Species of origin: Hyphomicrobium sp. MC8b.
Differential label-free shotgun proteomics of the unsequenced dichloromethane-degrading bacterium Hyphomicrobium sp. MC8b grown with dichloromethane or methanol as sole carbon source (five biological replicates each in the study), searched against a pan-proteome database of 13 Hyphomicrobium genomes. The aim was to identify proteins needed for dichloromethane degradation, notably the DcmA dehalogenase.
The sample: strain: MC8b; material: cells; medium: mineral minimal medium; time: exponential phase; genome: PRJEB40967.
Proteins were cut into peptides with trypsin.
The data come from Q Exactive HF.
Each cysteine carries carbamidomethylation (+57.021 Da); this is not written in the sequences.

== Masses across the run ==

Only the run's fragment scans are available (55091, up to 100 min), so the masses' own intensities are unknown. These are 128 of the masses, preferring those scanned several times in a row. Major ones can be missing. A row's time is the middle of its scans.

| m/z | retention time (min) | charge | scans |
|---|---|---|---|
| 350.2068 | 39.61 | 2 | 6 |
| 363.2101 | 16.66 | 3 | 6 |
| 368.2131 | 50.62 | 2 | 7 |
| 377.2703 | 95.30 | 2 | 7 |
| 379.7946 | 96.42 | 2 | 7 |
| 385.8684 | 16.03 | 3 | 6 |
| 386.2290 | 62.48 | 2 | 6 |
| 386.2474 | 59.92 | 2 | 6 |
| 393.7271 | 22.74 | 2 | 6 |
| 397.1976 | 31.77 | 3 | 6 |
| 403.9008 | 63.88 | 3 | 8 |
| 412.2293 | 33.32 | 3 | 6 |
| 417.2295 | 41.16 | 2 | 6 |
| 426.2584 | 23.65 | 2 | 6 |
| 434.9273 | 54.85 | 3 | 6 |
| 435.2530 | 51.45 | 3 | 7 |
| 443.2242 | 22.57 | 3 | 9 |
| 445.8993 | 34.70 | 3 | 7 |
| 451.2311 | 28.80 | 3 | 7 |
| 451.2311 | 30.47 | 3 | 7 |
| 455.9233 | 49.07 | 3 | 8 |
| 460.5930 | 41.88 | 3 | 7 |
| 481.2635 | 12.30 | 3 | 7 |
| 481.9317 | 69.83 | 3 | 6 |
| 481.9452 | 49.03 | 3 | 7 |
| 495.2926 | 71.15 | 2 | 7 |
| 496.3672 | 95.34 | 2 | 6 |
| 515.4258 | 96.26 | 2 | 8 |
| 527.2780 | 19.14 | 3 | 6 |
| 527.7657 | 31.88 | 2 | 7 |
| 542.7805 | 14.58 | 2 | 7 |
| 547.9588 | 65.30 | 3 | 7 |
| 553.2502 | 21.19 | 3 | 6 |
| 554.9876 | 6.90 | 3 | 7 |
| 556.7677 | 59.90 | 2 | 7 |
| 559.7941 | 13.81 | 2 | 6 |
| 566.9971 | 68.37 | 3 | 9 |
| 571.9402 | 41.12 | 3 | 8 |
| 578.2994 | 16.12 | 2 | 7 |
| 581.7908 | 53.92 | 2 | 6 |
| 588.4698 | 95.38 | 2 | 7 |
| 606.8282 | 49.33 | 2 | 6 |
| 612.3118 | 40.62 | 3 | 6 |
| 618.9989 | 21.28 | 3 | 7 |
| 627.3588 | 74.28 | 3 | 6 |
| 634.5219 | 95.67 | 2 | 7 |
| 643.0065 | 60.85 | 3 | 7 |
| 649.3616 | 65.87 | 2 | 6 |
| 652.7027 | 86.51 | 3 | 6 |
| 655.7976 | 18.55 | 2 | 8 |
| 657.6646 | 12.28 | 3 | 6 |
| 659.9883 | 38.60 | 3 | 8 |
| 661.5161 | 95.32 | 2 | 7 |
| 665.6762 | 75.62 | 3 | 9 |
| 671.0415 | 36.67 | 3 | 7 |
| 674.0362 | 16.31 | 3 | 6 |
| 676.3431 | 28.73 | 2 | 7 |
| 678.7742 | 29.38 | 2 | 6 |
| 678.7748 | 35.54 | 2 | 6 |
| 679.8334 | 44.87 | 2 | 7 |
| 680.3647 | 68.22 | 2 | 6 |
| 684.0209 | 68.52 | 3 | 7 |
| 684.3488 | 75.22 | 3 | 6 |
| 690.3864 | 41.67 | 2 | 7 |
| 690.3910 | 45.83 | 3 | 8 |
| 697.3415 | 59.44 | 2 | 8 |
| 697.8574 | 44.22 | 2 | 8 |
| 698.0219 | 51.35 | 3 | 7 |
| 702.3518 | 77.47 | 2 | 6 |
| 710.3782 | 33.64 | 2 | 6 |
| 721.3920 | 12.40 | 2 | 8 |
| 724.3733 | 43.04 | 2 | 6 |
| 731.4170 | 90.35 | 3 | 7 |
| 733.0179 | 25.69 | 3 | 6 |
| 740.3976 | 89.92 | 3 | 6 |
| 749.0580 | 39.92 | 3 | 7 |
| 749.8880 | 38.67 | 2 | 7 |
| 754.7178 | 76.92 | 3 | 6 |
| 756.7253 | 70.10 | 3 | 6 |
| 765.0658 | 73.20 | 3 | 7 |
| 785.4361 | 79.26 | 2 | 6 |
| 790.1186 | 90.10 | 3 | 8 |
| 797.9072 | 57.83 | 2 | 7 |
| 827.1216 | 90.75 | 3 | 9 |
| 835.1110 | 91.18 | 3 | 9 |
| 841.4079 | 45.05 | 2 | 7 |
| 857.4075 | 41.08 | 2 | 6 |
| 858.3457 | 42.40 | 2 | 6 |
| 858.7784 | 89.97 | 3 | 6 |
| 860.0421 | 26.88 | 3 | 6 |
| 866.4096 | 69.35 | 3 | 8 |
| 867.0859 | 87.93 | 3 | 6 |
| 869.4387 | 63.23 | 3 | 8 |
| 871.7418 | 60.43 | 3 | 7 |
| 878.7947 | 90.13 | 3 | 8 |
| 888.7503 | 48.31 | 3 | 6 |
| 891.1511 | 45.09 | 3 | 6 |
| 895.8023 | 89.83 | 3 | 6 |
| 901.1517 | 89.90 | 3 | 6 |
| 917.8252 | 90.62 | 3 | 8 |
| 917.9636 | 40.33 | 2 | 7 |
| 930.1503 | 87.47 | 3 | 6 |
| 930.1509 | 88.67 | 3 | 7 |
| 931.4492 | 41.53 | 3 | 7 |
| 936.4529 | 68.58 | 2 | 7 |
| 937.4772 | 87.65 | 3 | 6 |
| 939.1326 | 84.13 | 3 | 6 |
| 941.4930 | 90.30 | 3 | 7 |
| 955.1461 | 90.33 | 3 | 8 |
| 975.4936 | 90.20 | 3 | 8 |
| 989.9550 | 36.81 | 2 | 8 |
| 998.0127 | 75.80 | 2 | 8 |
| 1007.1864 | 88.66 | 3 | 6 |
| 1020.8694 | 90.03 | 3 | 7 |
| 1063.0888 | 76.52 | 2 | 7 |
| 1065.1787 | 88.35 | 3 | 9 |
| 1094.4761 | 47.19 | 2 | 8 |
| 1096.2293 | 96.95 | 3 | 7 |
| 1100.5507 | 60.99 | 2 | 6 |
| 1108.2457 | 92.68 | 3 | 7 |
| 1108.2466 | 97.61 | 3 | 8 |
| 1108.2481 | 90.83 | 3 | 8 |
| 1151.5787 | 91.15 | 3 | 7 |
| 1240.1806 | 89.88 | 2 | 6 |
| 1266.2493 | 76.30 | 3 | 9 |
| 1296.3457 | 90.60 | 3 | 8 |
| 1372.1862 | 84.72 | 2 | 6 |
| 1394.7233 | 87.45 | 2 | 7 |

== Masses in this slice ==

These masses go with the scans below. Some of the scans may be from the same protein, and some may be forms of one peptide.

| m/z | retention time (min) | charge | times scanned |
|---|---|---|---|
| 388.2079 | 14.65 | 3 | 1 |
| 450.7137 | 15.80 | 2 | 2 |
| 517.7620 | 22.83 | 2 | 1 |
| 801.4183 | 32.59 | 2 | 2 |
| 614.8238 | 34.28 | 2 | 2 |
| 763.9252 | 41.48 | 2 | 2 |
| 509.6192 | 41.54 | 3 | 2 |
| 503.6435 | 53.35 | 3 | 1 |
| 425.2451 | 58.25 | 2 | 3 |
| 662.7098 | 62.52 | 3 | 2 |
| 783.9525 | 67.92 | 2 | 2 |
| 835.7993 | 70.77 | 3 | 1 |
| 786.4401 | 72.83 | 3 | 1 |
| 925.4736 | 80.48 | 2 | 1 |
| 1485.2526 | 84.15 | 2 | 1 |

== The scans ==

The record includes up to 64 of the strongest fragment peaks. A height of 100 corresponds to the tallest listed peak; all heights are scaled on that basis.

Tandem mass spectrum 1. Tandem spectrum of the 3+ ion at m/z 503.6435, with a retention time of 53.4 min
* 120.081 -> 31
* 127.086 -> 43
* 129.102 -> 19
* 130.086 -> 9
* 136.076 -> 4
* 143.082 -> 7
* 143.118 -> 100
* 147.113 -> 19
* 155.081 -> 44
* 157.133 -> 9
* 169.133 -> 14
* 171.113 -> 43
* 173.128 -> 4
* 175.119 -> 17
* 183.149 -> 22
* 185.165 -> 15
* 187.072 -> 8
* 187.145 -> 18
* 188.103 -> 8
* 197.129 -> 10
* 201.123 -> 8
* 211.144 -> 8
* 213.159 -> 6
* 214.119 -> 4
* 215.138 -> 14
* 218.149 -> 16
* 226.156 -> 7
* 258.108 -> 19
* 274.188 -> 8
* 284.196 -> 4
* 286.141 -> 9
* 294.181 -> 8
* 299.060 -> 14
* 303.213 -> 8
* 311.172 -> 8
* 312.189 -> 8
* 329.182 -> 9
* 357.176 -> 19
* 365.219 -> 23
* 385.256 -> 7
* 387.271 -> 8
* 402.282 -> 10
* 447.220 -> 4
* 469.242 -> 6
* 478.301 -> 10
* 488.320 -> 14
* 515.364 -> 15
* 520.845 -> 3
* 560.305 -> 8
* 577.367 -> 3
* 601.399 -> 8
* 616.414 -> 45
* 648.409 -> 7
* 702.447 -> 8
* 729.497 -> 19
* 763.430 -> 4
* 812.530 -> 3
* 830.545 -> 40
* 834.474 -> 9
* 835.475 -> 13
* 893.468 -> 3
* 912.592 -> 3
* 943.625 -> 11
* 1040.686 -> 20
Fragment annotation: nothing assigned
Best hit: no confident match

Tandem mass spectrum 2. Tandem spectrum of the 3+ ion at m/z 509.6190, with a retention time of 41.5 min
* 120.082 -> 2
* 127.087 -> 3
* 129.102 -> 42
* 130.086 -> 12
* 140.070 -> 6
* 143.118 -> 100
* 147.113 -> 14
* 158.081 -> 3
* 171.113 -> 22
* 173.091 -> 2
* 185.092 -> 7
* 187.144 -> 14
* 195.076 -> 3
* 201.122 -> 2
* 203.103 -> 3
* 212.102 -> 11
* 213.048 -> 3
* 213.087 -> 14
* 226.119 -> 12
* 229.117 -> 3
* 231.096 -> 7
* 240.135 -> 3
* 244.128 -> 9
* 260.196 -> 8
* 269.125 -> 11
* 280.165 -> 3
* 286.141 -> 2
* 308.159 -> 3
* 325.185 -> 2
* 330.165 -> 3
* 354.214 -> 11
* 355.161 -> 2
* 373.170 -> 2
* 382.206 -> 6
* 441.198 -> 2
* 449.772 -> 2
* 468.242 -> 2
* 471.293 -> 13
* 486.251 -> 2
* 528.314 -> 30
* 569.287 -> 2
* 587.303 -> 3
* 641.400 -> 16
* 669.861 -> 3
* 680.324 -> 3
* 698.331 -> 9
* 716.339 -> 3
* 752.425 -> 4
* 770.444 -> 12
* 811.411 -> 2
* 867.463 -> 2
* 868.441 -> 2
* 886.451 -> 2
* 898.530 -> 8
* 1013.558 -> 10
Fragment annotation: 147.11 is y1 +K, 260.20 is y2 +I, 471.29 is y4 +PN, 528.31 is y5 +G, 641.40 is y6 +I, 770.44 is y7 +Q[+0.9840], 898.53 is y8 +K, 449.77 is y8++, 1013.56 is y9 +D, 171.11 is b2 +AV, 886.45 is b8, 129.10 is y1-H2O, 130.09 is y1-NH3, 669.86 is y12-H2O++, 868.44 is b8-H2O, 143.12 is a2, 201.12 is VE-CO internal, 203.10 is ET-CO internal, 212.10 is PN internal, 213.09 is ET-H2O internal, 229.12 is VE internal, 231.10 is ET internal, 244.13 is DK internal, 269.13 is GPN internal, 325.19 is PNI internal, 330.17 is VET internal, 373.17 is DKQ[+0.9840] internal, 382.21 is IGPN internal
Best hit: AVETLDKQ[+0.9840]IGPNIK [70%]; AVETLDKQ[+0.9840]IGPNLK [30%]
Source protein: C-terminal processing peptidase-3. Serine peptidase. MEROPS family S41A (SAMN04488557_3628, A0A1I7NU60, Hyphomicrobium facile)

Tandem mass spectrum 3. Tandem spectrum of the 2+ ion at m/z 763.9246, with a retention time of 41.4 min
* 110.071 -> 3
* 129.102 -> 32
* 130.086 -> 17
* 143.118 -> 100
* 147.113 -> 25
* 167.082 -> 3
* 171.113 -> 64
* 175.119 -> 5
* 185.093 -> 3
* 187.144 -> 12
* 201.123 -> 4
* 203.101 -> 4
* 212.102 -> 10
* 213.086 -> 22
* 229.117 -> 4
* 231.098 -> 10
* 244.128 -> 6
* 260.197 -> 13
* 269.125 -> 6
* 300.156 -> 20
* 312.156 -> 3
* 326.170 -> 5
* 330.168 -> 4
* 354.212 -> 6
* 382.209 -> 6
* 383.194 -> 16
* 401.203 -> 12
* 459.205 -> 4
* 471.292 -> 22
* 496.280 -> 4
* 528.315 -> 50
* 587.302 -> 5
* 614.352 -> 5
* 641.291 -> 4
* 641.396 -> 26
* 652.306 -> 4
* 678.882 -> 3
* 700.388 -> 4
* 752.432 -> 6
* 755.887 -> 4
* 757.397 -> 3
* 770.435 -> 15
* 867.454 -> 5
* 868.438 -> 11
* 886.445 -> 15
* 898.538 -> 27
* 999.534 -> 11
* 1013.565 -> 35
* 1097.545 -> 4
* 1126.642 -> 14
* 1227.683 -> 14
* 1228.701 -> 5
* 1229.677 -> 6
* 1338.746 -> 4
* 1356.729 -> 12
Fragment annotation: 147.11 is y1 +K, 260.20 is y2 +I, 471.29 is y4 +PN, 528.32 is y5 +G, 641.40 is y6 +I, 770.44 is y7 +Q[+0.9840], 898.54 is y8 +K, 1013.57 is y9 +D, 1126.64 is y10 +L, 1227.68 is y11 +T, 614.35 is y11++, 1356.73 is y12 +E, 678.88 is y12++, 171.11 is b2 +AV, 300.16 is b3 +E, 401.20 is b4 +T, 757.40 is b7 +LDK, 886.45 is b8 +Q[+0.9840], 999.53 is b9 +I, 129.10 is y1-H2O, 130.09 is y1-NH3, 1338.75 is y12-H2O, 383.19 is b4-H2O, 496.28 is b5-H2O, 868.44 is b8-H2O, 143.12 is a2, 201.12 is VE-CO internal, 203.10 is ET-CO internal, 212.10 is PN internal, 213.09 is ET-H2O internal, 229.12 is VE internal, 231.10 is ET internal, 244.13 is DK internal, 269.13 is GPN internal, 312.16 is VET-H2O internal, 330.17 is VET internal, 382.21 is IGPN internal, 459.21 is ETLD internal
Best hit: AVETLDKQ[+0.9840]IGPNIK [70%]; AVETLDKQ[+0.9840]IGPNLK [30%]
Source protein: C-terminal processing peptidase-3. Serine peptidase. MEROPS family S41A (SAMN04488557_3628, A0A1I7NU60, Hyphomicrobium facile)

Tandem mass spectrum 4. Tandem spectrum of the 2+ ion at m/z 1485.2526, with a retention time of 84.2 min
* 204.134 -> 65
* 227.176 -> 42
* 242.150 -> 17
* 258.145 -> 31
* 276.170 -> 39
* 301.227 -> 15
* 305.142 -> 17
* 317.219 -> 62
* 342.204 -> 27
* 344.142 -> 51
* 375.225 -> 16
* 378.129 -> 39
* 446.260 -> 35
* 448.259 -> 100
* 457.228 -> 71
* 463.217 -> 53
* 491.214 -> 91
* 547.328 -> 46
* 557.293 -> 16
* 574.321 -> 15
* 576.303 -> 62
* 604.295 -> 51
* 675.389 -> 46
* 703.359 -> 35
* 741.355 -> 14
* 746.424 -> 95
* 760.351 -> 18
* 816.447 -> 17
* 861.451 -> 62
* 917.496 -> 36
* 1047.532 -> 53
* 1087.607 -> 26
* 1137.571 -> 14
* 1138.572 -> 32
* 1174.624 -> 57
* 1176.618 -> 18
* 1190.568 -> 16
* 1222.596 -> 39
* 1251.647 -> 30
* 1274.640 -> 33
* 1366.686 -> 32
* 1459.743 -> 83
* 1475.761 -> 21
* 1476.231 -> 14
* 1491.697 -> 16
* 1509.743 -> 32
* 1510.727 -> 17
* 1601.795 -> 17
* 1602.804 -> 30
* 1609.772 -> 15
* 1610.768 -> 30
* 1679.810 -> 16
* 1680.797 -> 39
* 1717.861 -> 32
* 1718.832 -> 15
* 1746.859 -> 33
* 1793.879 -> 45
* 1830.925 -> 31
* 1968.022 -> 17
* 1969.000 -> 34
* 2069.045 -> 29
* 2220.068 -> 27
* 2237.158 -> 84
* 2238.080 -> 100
Fragment annotation: 375.23 is y3 +VEK, 446.26 is y4 +A, 574.32 is y5 +Q, 703.36 is y6 +E, 816.45 is y7 +L, 917.50 is y8 +T, 1087.61 is y10 +GL, 1174.62 is y11 +S, 1602.80 is y15, 1717.86 is y16 +D, 1830.93 is y17 +L, 1968.02 is y18 +H, 2069.05 is y19 +T, 242.15 is b3 +AGL, 1137.57 is b11, 1609.77 is b15, 1680.80 is b16 +A, 1793.88 is b17 +I, 258.15 is y2-H2O, 557.29 is y5-NH3, 1475.76 is precursor-NH3++, 342.20 is DLI internal, 1138.57 is b11 M+1, 1610.77 is b15 M+1
Best hit: AGLMANDLITHLDN[+0.9840]EAISGLTLEQAVEK via the M+2 peak [90%]
Source protein: C-terminal processing peptidase-3. Serine peptidase. MEROPS family S41A (SAMN04488557_3628, A0A1I7NU60, Hyphomicrobium facile)

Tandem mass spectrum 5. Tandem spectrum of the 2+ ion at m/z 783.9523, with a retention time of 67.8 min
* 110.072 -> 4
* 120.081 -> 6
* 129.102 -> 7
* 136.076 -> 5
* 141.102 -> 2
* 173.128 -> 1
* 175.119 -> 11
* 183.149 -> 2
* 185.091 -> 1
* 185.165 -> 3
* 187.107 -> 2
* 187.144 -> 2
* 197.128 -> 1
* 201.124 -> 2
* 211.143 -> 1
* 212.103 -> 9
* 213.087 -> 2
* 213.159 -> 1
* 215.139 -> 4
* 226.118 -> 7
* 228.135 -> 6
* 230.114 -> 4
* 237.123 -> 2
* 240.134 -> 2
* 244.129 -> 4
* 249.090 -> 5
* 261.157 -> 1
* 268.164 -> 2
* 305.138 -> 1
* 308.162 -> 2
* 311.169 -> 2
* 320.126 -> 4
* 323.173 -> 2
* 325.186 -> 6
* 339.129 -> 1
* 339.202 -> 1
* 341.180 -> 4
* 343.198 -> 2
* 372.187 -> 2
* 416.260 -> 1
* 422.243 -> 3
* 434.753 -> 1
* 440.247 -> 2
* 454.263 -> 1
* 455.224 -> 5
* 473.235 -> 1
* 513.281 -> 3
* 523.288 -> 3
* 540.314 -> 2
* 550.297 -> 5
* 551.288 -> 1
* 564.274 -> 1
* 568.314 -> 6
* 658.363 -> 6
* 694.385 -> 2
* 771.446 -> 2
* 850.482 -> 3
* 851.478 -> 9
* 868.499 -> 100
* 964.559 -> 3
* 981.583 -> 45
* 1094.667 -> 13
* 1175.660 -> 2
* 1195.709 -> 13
Fragment annotation: 175.12 is y1 +R, 416.26 is y4 +GAI, 658.36 is y7 +GAN, 771.45 is y8 +L, 868.50 is y9 +P, 434.75 is y9++, 981.58 is y10 +I, 1094.67 is y11 +I, 1195.71 is y12 +T, 244.13 is b3 +GSV, 372.19 is b4 +Q, 473.24 is b5 +T, 513.28 is y5-NH3, 851.48 is y9-NH3, 964.56 is y10-NH3, 226.12 is b3-H2O, 455.22 is b5-H2O, 568.31 is b6-H2O, 183.15 is IP-CO internal, 187.11 is SV internal, 187.14 is TI-CO internal, 197.13 is TI-H2O internal, 211.14 is IP internal, 212.10 is QT-H2O internal, 215.14 is TI internal, 228.14 is VQ internal, 230.11 is QT internal, 268.16 is PLG internal, 325.19 is QTI-H2O internal, 339.20 is PLGA internal, 343.20 is QTI internal
Best hit: GSVQTIIPLGANGAIR [99%]
Source protein: C-terminal processing peptidase-3. Serine peptidase. MEROPS family S41A (SAMN04488557_3628, A0A1I7NU60, Hyphomicrobium facile)

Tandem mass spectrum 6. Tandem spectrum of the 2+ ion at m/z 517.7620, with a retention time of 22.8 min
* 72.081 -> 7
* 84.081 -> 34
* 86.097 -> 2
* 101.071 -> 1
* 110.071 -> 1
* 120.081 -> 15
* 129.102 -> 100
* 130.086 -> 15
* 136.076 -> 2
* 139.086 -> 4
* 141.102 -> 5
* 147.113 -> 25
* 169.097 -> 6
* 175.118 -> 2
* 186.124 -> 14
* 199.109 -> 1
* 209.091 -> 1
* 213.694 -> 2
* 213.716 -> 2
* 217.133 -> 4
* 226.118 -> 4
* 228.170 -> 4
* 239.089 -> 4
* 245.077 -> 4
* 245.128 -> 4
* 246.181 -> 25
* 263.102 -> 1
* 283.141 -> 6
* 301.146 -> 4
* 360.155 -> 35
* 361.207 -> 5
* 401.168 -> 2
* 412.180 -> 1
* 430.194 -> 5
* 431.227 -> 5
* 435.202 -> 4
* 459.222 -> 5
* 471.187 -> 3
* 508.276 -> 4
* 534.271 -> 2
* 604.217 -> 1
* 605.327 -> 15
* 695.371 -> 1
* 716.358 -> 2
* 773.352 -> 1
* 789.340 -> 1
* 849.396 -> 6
Fragment annotation: 147.11 is y1 +K, 246.18 is y2 +V, 361.21 is y3 +D, 508.28 is y4 +F, 605.33 is y5 +P, 849.40 is y7 +DE, 186.12 is b2 +GK, 301.15 is b3 +D, 430.19 is b4 +E, 789.34 is b7 +PFD, 129.10 is y1-H2O, 130.09 is y1-NH3, 228.17 is y2-H2O, 716.36 is y6-H2O, 169.10 is b2-NH3, 283.14 is b3-H2O, 412.18 is b4-H2O, 360.16 is PFD internal, 459.22 is PFDV internal, 72.08 is Imm-V, 84.08 is Imm-K-NH3, 120.08 is Imm-F
Best hit: GKDEPFDVK [99%]
Source protein: C-terminal processing peptidase-3. Serine peptidase. MEROPS family S41A (SAMN04488557_3628, A0A1I7NU60, Hyphomicrobium facile)

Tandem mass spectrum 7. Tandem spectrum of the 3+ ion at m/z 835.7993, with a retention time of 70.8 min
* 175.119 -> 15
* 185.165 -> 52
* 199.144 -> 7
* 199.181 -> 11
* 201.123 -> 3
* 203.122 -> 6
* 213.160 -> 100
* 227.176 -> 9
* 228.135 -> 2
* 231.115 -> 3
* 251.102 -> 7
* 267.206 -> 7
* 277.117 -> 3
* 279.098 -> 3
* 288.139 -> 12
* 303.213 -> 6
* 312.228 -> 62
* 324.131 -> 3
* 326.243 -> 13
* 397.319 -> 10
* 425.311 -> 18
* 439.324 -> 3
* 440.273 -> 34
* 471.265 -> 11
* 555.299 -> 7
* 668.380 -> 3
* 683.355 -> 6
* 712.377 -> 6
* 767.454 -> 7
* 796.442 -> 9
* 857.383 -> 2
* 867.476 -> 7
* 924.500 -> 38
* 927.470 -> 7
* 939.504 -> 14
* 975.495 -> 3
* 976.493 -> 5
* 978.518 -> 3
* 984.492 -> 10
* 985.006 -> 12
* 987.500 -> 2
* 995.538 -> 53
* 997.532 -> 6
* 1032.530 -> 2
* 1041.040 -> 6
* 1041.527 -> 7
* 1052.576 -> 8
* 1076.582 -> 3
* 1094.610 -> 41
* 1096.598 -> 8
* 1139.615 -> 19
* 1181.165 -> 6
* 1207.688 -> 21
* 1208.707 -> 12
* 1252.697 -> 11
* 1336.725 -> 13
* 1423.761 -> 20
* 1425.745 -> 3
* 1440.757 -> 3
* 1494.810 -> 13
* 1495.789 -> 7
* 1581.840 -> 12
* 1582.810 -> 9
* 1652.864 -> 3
Fragment annotation: 175.12 is y1 +R, 303.21 is y2 +K, 440.27 is y3 +H, 555.30 is y4 +D, 683.36 is y5 +Q, 796.44 is y6 +L, 867.48 is y7 +A, 924.50 is y8 +G, 995.54 is y9 +A, 1094.61 is y10 +V, 1207.69 is y11 +I, 1336.73 is y12 +E, 1423.76 is y13 +S, 1494.81 is y14 +A, 1581.84 is y15 +S, 1652.86 is y16 +A, 927.47 is y19++ +GGS, 984.49 is y20++ +N, 1041.04 is y21++ +I, 213.16 is b2 +LV, 312.23 is b3 +V, 425.31 is b4 +L, 978.52 is y9-NH3, 975.50 is y20-H2O++, 1032.53 is y21-NH3++, 185.17 is a2, 397.32 is a4, 199.14 is VV internal, 199.18 is LI-CO internal, 227.18 is LI internal, 228.14 is IN internal, 326.24 is VLI internal
Best hit: LVVLINGGSASASEIVAGALQDHKR [99%]
Source protein: C-terminal processing peptidase-3. Serine peptidase. MEROPS family S41A (SAMN04488557_3628, A0A1I7NU60, Hyphomicrobium facile)

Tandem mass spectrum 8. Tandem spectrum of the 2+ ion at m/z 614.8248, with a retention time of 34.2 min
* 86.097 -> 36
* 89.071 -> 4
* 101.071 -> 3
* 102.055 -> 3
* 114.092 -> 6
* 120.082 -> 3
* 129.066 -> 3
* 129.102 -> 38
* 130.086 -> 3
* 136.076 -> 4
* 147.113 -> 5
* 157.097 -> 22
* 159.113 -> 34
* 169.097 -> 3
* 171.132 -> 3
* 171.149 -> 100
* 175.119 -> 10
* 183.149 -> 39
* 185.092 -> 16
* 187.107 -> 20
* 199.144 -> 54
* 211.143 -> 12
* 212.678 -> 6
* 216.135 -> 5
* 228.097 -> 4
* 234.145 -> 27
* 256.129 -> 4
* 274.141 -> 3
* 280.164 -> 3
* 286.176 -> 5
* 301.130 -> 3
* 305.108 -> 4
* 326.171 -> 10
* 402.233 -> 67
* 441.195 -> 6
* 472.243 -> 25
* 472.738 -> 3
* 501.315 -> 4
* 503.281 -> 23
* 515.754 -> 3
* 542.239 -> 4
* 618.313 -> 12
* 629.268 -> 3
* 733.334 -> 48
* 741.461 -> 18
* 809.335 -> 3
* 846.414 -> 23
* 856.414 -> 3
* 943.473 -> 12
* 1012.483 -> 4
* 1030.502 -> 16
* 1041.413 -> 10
Fragment annotation: 147.11 is y1 +K, 402.23 is y4 +P[+15.9949]AA, 503.28 is y5 +T, 618.31 is y6 +D, 733.33 is y7 +D, 846.41 is y8 +I, 943.47 is y9 +P, 472.24 is y9++, 1030.50 is y10 +S, 515.75 is y10++, 199.14 is b2 +VV, 286.18 is b3 +S, 129.10 is y1-H2O, 130.09 is y1-NH3, 1012.48 is y10-H2O, 171.15 is a2, 157.10 is SP-CO internal, 159.11 is VS-CO internal, 169.10 is VS-H2O internal, 183.15 is PI-CO internal, 185.09 is SP internal, 187.11 is VS internal, 211.14 is PI internal, 256.13 is P[+15.9949]AA internal, 326.17 is PID internal, 441.20 is PIDD internal, 86.10 is Imm-L/I
Best hit: VVSPIDDTP[+15.9949]AAK [35%]
Source protein: C-terminal processing peptidase-3. Serine peptidase. MEROPS family S41A (SAMN04488557_3628, A0A1I7NU60, Hyphomicrobium facile), if the peptide is right

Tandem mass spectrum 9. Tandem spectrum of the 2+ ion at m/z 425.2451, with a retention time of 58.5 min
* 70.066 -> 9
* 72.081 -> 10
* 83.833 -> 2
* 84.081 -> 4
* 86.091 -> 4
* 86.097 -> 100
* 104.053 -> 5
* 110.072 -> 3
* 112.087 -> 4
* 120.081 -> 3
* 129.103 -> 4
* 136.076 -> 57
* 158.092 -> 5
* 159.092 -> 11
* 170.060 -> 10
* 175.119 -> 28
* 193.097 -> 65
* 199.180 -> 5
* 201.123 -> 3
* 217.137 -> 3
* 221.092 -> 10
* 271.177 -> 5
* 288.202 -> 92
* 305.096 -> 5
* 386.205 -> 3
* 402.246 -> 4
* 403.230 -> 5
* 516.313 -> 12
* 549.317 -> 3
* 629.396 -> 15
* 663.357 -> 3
Fragment annotation: 175.12 is y1 +R, 288.20 is y2 +L, 403.23 is y3 +D, 516.31 is y4 +I, 629.40 is y5 +I, 221.09 is b2 +GY, 158.09 is y1-NH3, 271.18 is y2-NH3, 386.21 is y3-NH3, 193.10 is a2, 86.10 is Imm-L/I, 112.09 is Imm-R-NH3, 136.08 is Imm-Y
Best hit: GYIIDLR [98%]
Source protein: C-terminal processing peptidase-3. Serine peptidase. MEROPS family S41A (SAMN04488557_3628, A0A1I7NU60, Hyphomicrobium facile)

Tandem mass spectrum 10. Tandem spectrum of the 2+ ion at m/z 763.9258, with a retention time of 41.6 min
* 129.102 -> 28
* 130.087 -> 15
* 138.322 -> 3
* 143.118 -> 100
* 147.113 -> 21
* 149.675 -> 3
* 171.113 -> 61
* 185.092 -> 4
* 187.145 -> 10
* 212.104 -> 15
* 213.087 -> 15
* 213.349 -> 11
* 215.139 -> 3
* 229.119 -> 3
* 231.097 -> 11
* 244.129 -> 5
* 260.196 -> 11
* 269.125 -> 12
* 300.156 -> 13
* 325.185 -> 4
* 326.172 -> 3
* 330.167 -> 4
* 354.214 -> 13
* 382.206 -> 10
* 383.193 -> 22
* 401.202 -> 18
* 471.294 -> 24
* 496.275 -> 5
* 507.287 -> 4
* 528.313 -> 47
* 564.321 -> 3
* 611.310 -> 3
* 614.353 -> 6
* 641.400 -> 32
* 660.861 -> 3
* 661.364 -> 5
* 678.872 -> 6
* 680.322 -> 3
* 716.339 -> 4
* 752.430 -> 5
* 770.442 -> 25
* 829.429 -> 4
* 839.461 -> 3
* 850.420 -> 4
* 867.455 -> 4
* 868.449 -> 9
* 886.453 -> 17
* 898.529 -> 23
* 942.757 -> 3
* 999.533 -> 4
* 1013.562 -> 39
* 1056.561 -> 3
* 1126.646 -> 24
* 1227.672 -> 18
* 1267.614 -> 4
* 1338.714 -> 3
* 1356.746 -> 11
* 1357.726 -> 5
Fragment annotation: 147.11 is y1 +K, 260.20 is y2 +I, 471.29 is y4 +PN, 528.31 is y5 +G, 641.40 is y6 +I, 770.44 is y7 +Q[+0.9840], 898.53 is y8 +K, 1013.56 is y9 +D, 507.29 is y9++, 1126.65 is y10 +L, 614.35 is y11++ +T, 1356.75 is y12 +E, 678.87 is y12++, 171.11 is b2 +AV, 300.16 is b3 +E, 401.20 is b4 +T, 886.45 is b8, 999.53 is b9 +I, 1056.56 is b10 +G, 129.10 is y1-H2O, 130.09 is y1-NH3, 1338.71 is y12-H2O, 383.19 is b4-H2O, 496.28 is b5-H2O, 611.31 is b6-H2O, 868.45 is b8-H2O, 143.12 is a2, 187.15 is TL-CO internal, 212.10 is PN internal, 213.09 is ET-H2O internal, 215.14 is TL internal, 229.12 is VE internal, 231.10 is ET internal, 244.13 is DK internal, 269.13 is GPN internal, 325.19 is PNI internal, 330.17 is VET internal, 382.21 is IGPN internal
Best hit: AVETLDKQ[+0.9840]IGPNIK [70%]; AVETLDKQ[+0.9840]IGPNLK [30%]
Source protein: C-terminal processing peptidase-3. Serine peptidase. MEROPS family S41A (SAMN04488557_3628, A0A1I7NU60, Hyphomicrobium facile)

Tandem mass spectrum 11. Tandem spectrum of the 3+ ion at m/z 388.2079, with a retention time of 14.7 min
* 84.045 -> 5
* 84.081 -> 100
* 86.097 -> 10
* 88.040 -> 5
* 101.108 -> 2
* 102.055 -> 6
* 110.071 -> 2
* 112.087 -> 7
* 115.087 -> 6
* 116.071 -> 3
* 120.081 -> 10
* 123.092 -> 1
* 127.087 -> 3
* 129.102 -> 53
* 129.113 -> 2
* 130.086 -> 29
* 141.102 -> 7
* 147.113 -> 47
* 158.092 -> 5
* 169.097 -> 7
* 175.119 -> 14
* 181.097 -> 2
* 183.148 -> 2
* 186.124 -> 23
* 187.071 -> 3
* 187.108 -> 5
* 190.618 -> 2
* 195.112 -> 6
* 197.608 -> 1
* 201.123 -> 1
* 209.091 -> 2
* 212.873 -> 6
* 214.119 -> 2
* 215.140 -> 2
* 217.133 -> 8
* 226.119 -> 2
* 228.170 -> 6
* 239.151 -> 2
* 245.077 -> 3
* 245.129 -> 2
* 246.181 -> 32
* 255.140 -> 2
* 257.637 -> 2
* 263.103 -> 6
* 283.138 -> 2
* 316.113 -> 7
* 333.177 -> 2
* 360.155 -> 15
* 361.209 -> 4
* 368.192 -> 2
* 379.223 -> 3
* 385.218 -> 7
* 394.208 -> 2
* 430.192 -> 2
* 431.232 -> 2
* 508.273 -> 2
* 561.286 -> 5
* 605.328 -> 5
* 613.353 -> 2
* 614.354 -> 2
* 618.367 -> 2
Against scan 6, this peptide measures about 128.09 Da heavier. The peaks in common include scan 6's y1, y2, y3, y4 and y5.
Fragment annotation: 147.11 is y1 +K, 246.18 is y2 +V, 361.21 is y3 +D, 508.27 is y4 +F, 605.33 is y5 +P, 186.12 is b2 +KG, 129.10 is y1-H2O, 130.09 is y1-NH3, 228.17 is y2-H2O, 169.10 is b2-NH3, 101.11 is a1, 360.16 is PFD internal, 430.19 is GKDE internal, 84.05 is Imm-E-H2O, 84.08 is Imm-K-NH3, 88.04 is Imm-D, 102.06 is Imm-E, 120.08 is Imm-F
Best hit: KGKDEPFDVK [99%]
Source protein: C-terminal processing peptidase-3. Serine peptidase. MEROPS family S41A (SAMN04488557_3628, A0A1I7NU60, Hyphomicrobium facile)

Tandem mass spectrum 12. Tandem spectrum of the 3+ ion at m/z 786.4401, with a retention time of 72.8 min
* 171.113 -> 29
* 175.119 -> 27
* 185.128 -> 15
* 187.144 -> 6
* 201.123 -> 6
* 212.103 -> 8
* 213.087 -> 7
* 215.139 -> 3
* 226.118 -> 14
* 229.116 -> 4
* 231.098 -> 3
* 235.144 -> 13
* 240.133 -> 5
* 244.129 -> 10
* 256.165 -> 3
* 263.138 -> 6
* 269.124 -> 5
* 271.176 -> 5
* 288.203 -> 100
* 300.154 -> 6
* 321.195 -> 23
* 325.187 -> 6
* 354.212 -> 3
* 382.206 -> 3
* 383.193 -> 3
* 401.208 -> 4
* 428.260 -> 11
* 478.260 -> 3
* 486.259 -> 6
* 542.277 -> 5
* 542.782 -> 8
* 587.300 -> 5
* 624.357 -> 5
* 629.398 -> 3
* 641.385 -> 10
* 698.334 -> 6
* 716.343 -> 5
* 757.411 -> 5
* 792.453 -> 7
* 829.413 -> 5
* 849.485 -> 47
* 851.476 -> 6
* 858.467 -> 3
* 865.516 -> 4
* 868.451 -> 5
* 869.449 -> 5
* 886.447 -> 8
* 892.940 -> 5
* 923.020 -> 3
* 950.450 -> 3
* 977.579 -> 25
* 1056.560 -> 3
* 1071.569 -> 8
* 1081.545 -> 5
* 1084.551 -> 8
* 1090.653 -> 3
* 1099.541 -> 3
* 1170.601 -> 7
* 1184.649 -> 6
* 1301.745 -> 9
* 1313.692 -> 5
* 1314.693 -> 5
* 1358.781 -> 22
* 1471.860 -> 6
Compared with scan 9, the neutral mass is about 1507.82 Da heavier. Recurring here: that scan's y1, y2 and y5.
Fragment annotation: 175.12 is y1 +R, 288.20 is y2 +L, 629.40 is y5 +IID, 792.45 is y6 +Y, 849.49 is y7 +G, 977.58 is y8 +K, 1090.65 is y9 +I, 1301.75 is y11 +PN, 1358.78 is y12 +G, 1471.86 is y13 +I, 171.11 is b2 +AV, 300.15 is b3 +E, 401.21 is b4 +T, 757.41 is b7 +LDK, 886.45 is b8 +Q[+0.9840], 1056.56 is b10 +IG, 271.18 is y2-NH3, 383.19 is b4-H2O, 868.45 is b8-H2O, 187.14 is TL-CO internal, 201.12 is VE-CO internal, 212.10 is PN internal, 213.09 is ET-H2O internal, 215.14 is TL internal, 229.12 is VE internal, 231.10 is ET internal, 244.13 is DK internal, 269.12 is GPN internal, 325.19 is PNI internal, 382.21 is IGPN internal, 486.26 is LDKQ[+0.9840] internal, 869.45 is b8-H2O M+1
Best hit: AVETLDKQ[+0.9840]IGPNIKGYIIDLR [98%]
Source protein: C-terminal processing peptidase-3. Serine peptidase. MEROPS family S41A (SAMN04488557_3628, A0A1I7NU60, Hyphomicrobium facile)

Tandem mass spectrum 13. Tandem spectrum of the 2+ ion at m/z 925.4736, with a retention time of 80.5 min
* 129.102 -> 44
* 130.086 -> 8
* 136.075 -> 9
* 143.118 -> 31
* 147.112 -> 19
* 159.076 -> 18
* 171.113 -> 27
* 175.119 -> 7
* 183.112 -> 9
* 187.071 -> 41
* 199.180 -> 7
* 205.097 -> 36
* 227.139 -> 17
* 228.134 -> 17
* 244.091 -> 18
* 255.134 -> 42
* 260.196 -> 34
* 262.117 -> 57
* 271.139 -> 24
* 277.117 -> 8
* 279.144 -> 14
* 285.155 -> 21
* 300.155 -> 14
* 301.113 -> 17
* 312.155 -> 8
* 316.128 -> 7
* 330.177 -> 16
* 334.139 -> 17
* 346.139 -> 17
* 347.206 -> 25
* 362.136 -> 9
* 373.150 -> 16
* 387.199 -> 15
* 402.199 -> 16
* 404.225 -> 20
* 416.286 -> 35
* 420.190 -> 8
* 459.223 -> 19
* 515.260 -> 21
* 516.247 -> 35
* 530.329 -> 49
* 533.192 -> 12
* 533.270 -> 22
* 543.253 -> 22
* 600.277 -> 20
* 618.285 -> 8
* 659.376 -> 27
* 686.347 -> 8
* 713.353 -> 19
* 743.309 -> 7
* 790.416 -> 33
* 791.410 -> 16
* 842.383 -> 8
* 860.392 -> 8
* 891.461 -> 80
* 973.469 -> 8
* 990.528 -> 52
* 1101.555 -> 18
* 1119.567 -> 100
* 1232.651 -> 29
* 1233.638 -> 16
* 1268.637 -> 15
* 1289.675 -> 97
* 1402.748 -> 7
Fragment annotation: 147.11 is y1 +K, 260.20 is y2 +I, 416.29 is y4 +GV, 530.33 is y5 +N, 659.38 is y6 +E, 790.42 is y7 +M, 891.46 is y8 +T, 990.53 is y9 +V, 1119.57 is y10 +E, 1232.65 is y11 +I, 1289.68 is y12 +G, 1402.75 is y13 +L, 187.07 is b2 +GE, 334.14 is b3 +F, 618.29 is b7, 129.10 is y1-H2O, 130.09 is y1-NH3, 1101.56 is y10-H2O, 316.13 is b3-H2O, 373.15 is b4-H2O, 543.25 is b6-H2O, 600.28 is b7-H2O, 713.35 is b8-H2O, 159.08 is a2, 143.12 is GL-CO internal, 171.11 is GL internal, 205.10 is FG internal, 228.13 is GGL internal, 244.09 is EN internal, 262.12 is FGG internal, 271.14 is NGV internal, 277.12 is EF internal, 285.16 is GGLG internal, 300.16 is GIE internal, 301.11 is ENG internal, 362.14 is TME internal
Best hit: GEFGGLGIEVTMENGVIK [99%]
Source protein: C-terminal processing peptidase-3. Serine peptidase. MEROPS family S41A (SAMN04488557_3628, A0A1I7NU60, Hyphomicrobium facile)

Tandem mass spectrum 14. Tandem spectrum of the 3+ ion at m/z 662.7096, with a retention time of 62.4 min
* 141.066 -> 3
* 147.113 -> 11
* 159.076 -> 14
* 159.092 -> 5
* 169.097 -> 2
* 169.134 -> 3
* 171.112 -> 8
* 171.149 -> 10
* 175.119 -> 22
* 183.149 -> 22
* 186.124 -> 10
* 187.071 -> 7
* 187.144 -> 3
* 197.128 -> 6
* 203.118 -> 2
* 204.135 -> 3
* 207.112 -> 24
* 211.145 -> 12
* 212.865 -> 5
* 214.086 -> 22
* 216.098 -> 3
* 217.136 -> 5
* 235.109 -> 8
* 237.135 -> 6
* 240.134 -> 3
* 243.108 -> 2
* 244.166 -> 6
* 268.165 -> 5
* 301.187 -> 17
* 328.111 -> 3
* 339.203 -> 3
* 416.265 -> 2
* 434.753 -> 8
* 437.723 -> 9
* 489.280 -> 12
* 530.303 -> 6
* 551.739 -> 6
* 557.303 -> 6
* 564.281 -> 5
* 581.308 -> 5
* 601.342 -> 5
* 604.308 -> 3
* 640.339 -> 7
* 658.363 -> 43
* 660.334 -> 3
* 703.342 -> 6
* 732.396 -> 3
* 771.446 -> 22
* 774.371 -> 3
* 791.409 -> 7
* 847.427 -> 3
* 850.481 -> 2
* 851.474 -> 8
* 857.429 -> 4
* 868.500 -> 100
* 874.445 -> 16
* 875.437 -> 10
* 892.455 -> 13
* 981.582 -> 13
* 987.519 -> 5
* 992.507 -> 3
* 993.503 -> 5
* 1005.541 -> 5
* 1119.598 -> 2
Against scan 5, this peptide measures about 419.22 Da heavier. Recurring here: that scan's y1, y4, y7, y8, y9, y9++ and y10. Moved by the same mass: that scan's b4 to 791.41 (b8 here), b5 to 892.46 (b9 here).
Fragment annotation: 175.12 is y1 +R, 416.27 is y4 +GAI, 530.30 is y5 +N, 601.34 is y6 +A, 658.36 is y7 +G, 771.45 is y8 +L, 868.50 is y9 +P, 434.75 is y9++, 981.58 is y10 +I, 235.11 is b2 +SF, 564.28 is b6, 791.41 is b8 +VQ, 892.46 is b9 +T, 1005.54 is b10 +I, 851.47 is y9-NH3, 774.37 is b8-NH3, 874.45 is b9-H2O, 875.44 is b9-NH3, 437.72 is b9-H2O++, 987.52 is b10-H2O, 207.11 is a2, 171.11 is LG internal, 183.15 is IP-CO internal, 186.12 is GK internal, 211.15 is IP internal, 243.11 is GAN internal, 268.17 is PLG internal, 339.20 is PLGA internal
Best hit: SFGKGSVQTIIPLGANGAIR [99%]
Source protein: C-terminal processing peptidase-3. Serine peptidase. MEROPS family S41A (SAMN04488557_3628, A0A1I7NU60, Hyphomicrobium facile)

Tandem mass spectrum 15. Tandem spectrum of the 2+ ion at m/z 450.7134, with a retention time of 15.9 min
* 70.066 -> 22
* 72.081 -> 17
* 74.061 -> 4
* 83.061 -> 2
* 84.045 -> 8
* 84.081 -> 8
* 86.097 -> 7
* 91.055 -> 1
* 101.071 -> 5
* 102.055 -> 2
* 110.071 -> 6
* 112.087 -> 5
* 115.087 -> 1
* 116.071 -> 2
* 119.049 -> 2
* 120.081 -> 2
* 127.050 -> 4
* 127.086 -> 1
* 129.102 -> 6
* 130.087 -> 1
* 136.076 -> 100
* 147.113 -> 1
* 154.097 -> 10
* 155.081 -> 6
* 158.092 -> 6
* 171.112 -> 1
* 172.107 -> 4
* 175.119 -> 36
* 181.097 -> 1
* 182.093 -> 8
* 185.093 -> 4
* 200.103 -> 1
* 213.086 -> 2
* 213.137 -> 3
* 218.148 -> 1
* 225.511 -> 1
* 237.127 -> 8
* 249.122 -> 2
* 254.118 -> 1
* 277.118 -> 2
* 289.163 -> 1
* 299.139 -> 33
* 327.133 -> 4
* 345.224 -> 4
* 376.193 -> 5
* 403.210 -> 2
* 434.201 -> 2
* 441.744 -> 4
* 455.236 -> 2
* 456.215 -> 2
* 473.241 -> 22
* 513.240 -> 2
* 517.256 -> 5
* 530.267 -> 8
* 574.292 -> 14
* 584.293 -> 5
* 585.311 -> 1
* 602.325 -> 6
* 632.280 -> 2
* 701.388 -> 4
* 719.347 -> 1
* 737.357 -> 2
Fragment annotation: 175.12 is y1 +R, 289.16 is y2 +N, 376.19 is y3 +S, 473.24 is y4 +P, 237.13 is y4++, 574.29 is y5 +T, 737.36 is y6 +Y, 327.13 is b2 +YY, 158.09 is y1-NH3, 455.24 is y4-H2O, 456.22 is y4-NH3, 719.35 is y6-H2O, 299.14 is a2, 185.09 is PS internal, 70.07 is Imm-P, 74.06 is Imm-T, 112.09 is Imm-R-NH3, 136.08 is Imm-Y
Best hit: YYTPSNR [99%]
Source protein: C-terminal processing peptidase-3. Serine peptidase. MEROPS family S41A (SAMN04488557_3628, A0A1I7NU60, Hyphomicrobium facile)

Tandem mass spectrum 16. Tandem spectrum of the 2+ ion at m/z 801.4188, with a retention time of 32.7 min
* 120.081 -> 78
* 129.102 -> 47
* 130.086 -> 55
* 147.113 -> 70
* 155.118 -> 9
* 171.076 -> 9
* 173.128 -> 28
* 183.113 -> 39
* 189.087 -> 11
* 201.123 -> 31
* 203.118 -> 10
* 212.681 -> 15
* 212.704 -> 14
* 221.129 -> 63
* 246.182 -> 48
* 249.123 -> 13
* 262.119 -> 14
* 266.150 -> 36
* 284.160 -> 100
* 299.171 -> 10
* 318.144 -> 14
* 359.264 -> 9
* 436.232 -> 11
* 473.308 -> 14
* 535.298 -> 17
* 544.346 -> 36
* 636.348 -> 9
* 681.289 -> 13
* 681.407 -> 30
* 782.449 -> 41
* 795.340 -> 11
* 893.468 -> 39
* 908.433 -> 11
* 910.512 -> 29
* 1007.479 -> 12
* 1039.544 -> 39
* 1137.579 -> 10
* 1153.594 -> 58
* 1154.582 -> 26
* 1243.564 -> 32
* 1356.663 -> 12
Fragment annotation: 147.11 is y1 +K, 246.18 is y2 +V, 359.26 is y3 +L, 473.31 is y4 +N, 544.35 is y5 +A, 681.41 is y6 +H, 782.45 is y7 +T, 910.51 is y8 +Q, 1039.54 is y9 +E, 1153.59 is y10 +N, 201.12 is b2 +IS, 1243.56 is b11, 1356.66 is b12 +L, 129.10 is y1-H2O, 130.09 is y1-NH3, 183.11 is b2-H2O, 284.16 is b3-H2O, 173.13 is a2, 171.08 is ST-H2O internal, 189.09 is ST internal, 221.13 is TF-CO internal, 249.12 is TF internal, 262.12 is FN internal, 299.17 is ANL internal, 436.23 is HANL internal, 120.08 is Imm-F
Best hit: ISTFNEQTHANLVK [85%]

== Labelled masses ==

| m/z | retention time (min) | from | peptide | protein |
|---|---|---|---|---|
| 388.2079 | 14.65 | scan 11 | KGKDEPFDVK | C-terminal processing peptidase-3. Serine peptidase. MEROPS family S41A (A0A1I7NU60) |
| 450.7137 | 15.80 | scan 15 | YYTPSNR | C-terminal processing peptidase-3. Serine peptidase. MEROPS family S41A (A0A1I7NU60) |
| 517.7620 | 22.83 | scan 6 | GKDEPFDVK | C-terminal processing peptidase-3. Serine peptidase. MEROPS family S41A (A0A1I7NU60) |
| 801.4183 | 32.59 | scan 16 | ISTFNEQTHANLVK | - |
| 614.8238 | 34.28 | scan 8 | VVSPIDDTP[+15.9949]AAK (only a guess) | C-terminal processing peptidase-3. Serine peptidase. MEROPS family S41A (A0A1I7NU60), if the peptide is right |
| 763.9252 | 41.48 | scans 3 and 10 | AVETLDKQ[+0.9840]IGPNIK (I or L uncertain) | C-terminal processing peptidase-3. Serine peptidase. MEROPS family S41A (A0A1I7NU60) |
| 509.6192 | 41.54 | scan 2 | AVETLDKQ[+0.9840]IGPNIK (I or L uncertain) | C-terminal processing peptidase-3. Serine peptidase. MEROPS family S41A (A0A1I7NU60) |
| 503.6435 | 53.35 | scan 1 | unassigned | - |
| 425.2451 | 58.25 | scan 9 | GYIIDLR | C-terminal processing peptidase-3. Serine peptidase. MEROPS family S41A (A0A1I7NU60) |
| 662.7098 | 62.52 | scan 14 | SFGKGSVQTIIPLGANGAIR | C-terminal processing peptidase-3. Serine peptidase. MEROPS family S41A (A0A1I7NU60) |
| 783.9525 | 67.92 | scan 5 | GSVQTIIPLGANGAIR | C-terminal processing peptidase-3. Serine peptidase. MEROPS family S41A (A0A1I7NU60) |
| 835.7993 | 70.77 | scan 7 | LVVLINGGSASASEIVAGALQDHKR | C-terminal processing peptidase-3. Serine peptidase. MEROPS family S41A (A0A1I7NU60) |
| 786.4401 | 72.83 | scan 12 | AVETLDKQ[+0.9840]IGPNIKGYIIDLR | C-terminal processing peptidase-3. Serine peptidase. MEROPS family S41A (A0A1I7NU60) |
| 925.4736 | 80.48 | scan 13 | GEFGGLGIEVTMENGVIK | C-terminal processing peptidase-3. Serine peptidase. MEROPS family S41A (A0A1I7NU60) |
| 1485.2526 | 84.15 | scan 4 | AGLMANDLITHLDN[+0.9840]EAISGLTLEQAVEK via the M+2 peak | C-terminal processing peptidase-3. Serine peptidase. MEROPS family S41A (A0A1I7NU60) |

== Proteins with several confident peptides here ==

- Scans 2, 3, 4, 5, 6, 7, 9, 10, 11, 12, 13, 14 and 15: 11 peptides of C-terminal processing peptidase-3. Serine peptidase. MEROPS family S41A (SAMN04488557_3628, A0A1I7NU60, Hyphomicrobium facile). These scans cover residues 100-117, 130-157, 173-182, 220-240, 290-314, 322-341 and 347-353 of its 476 residues. Scan 8 may belong here too.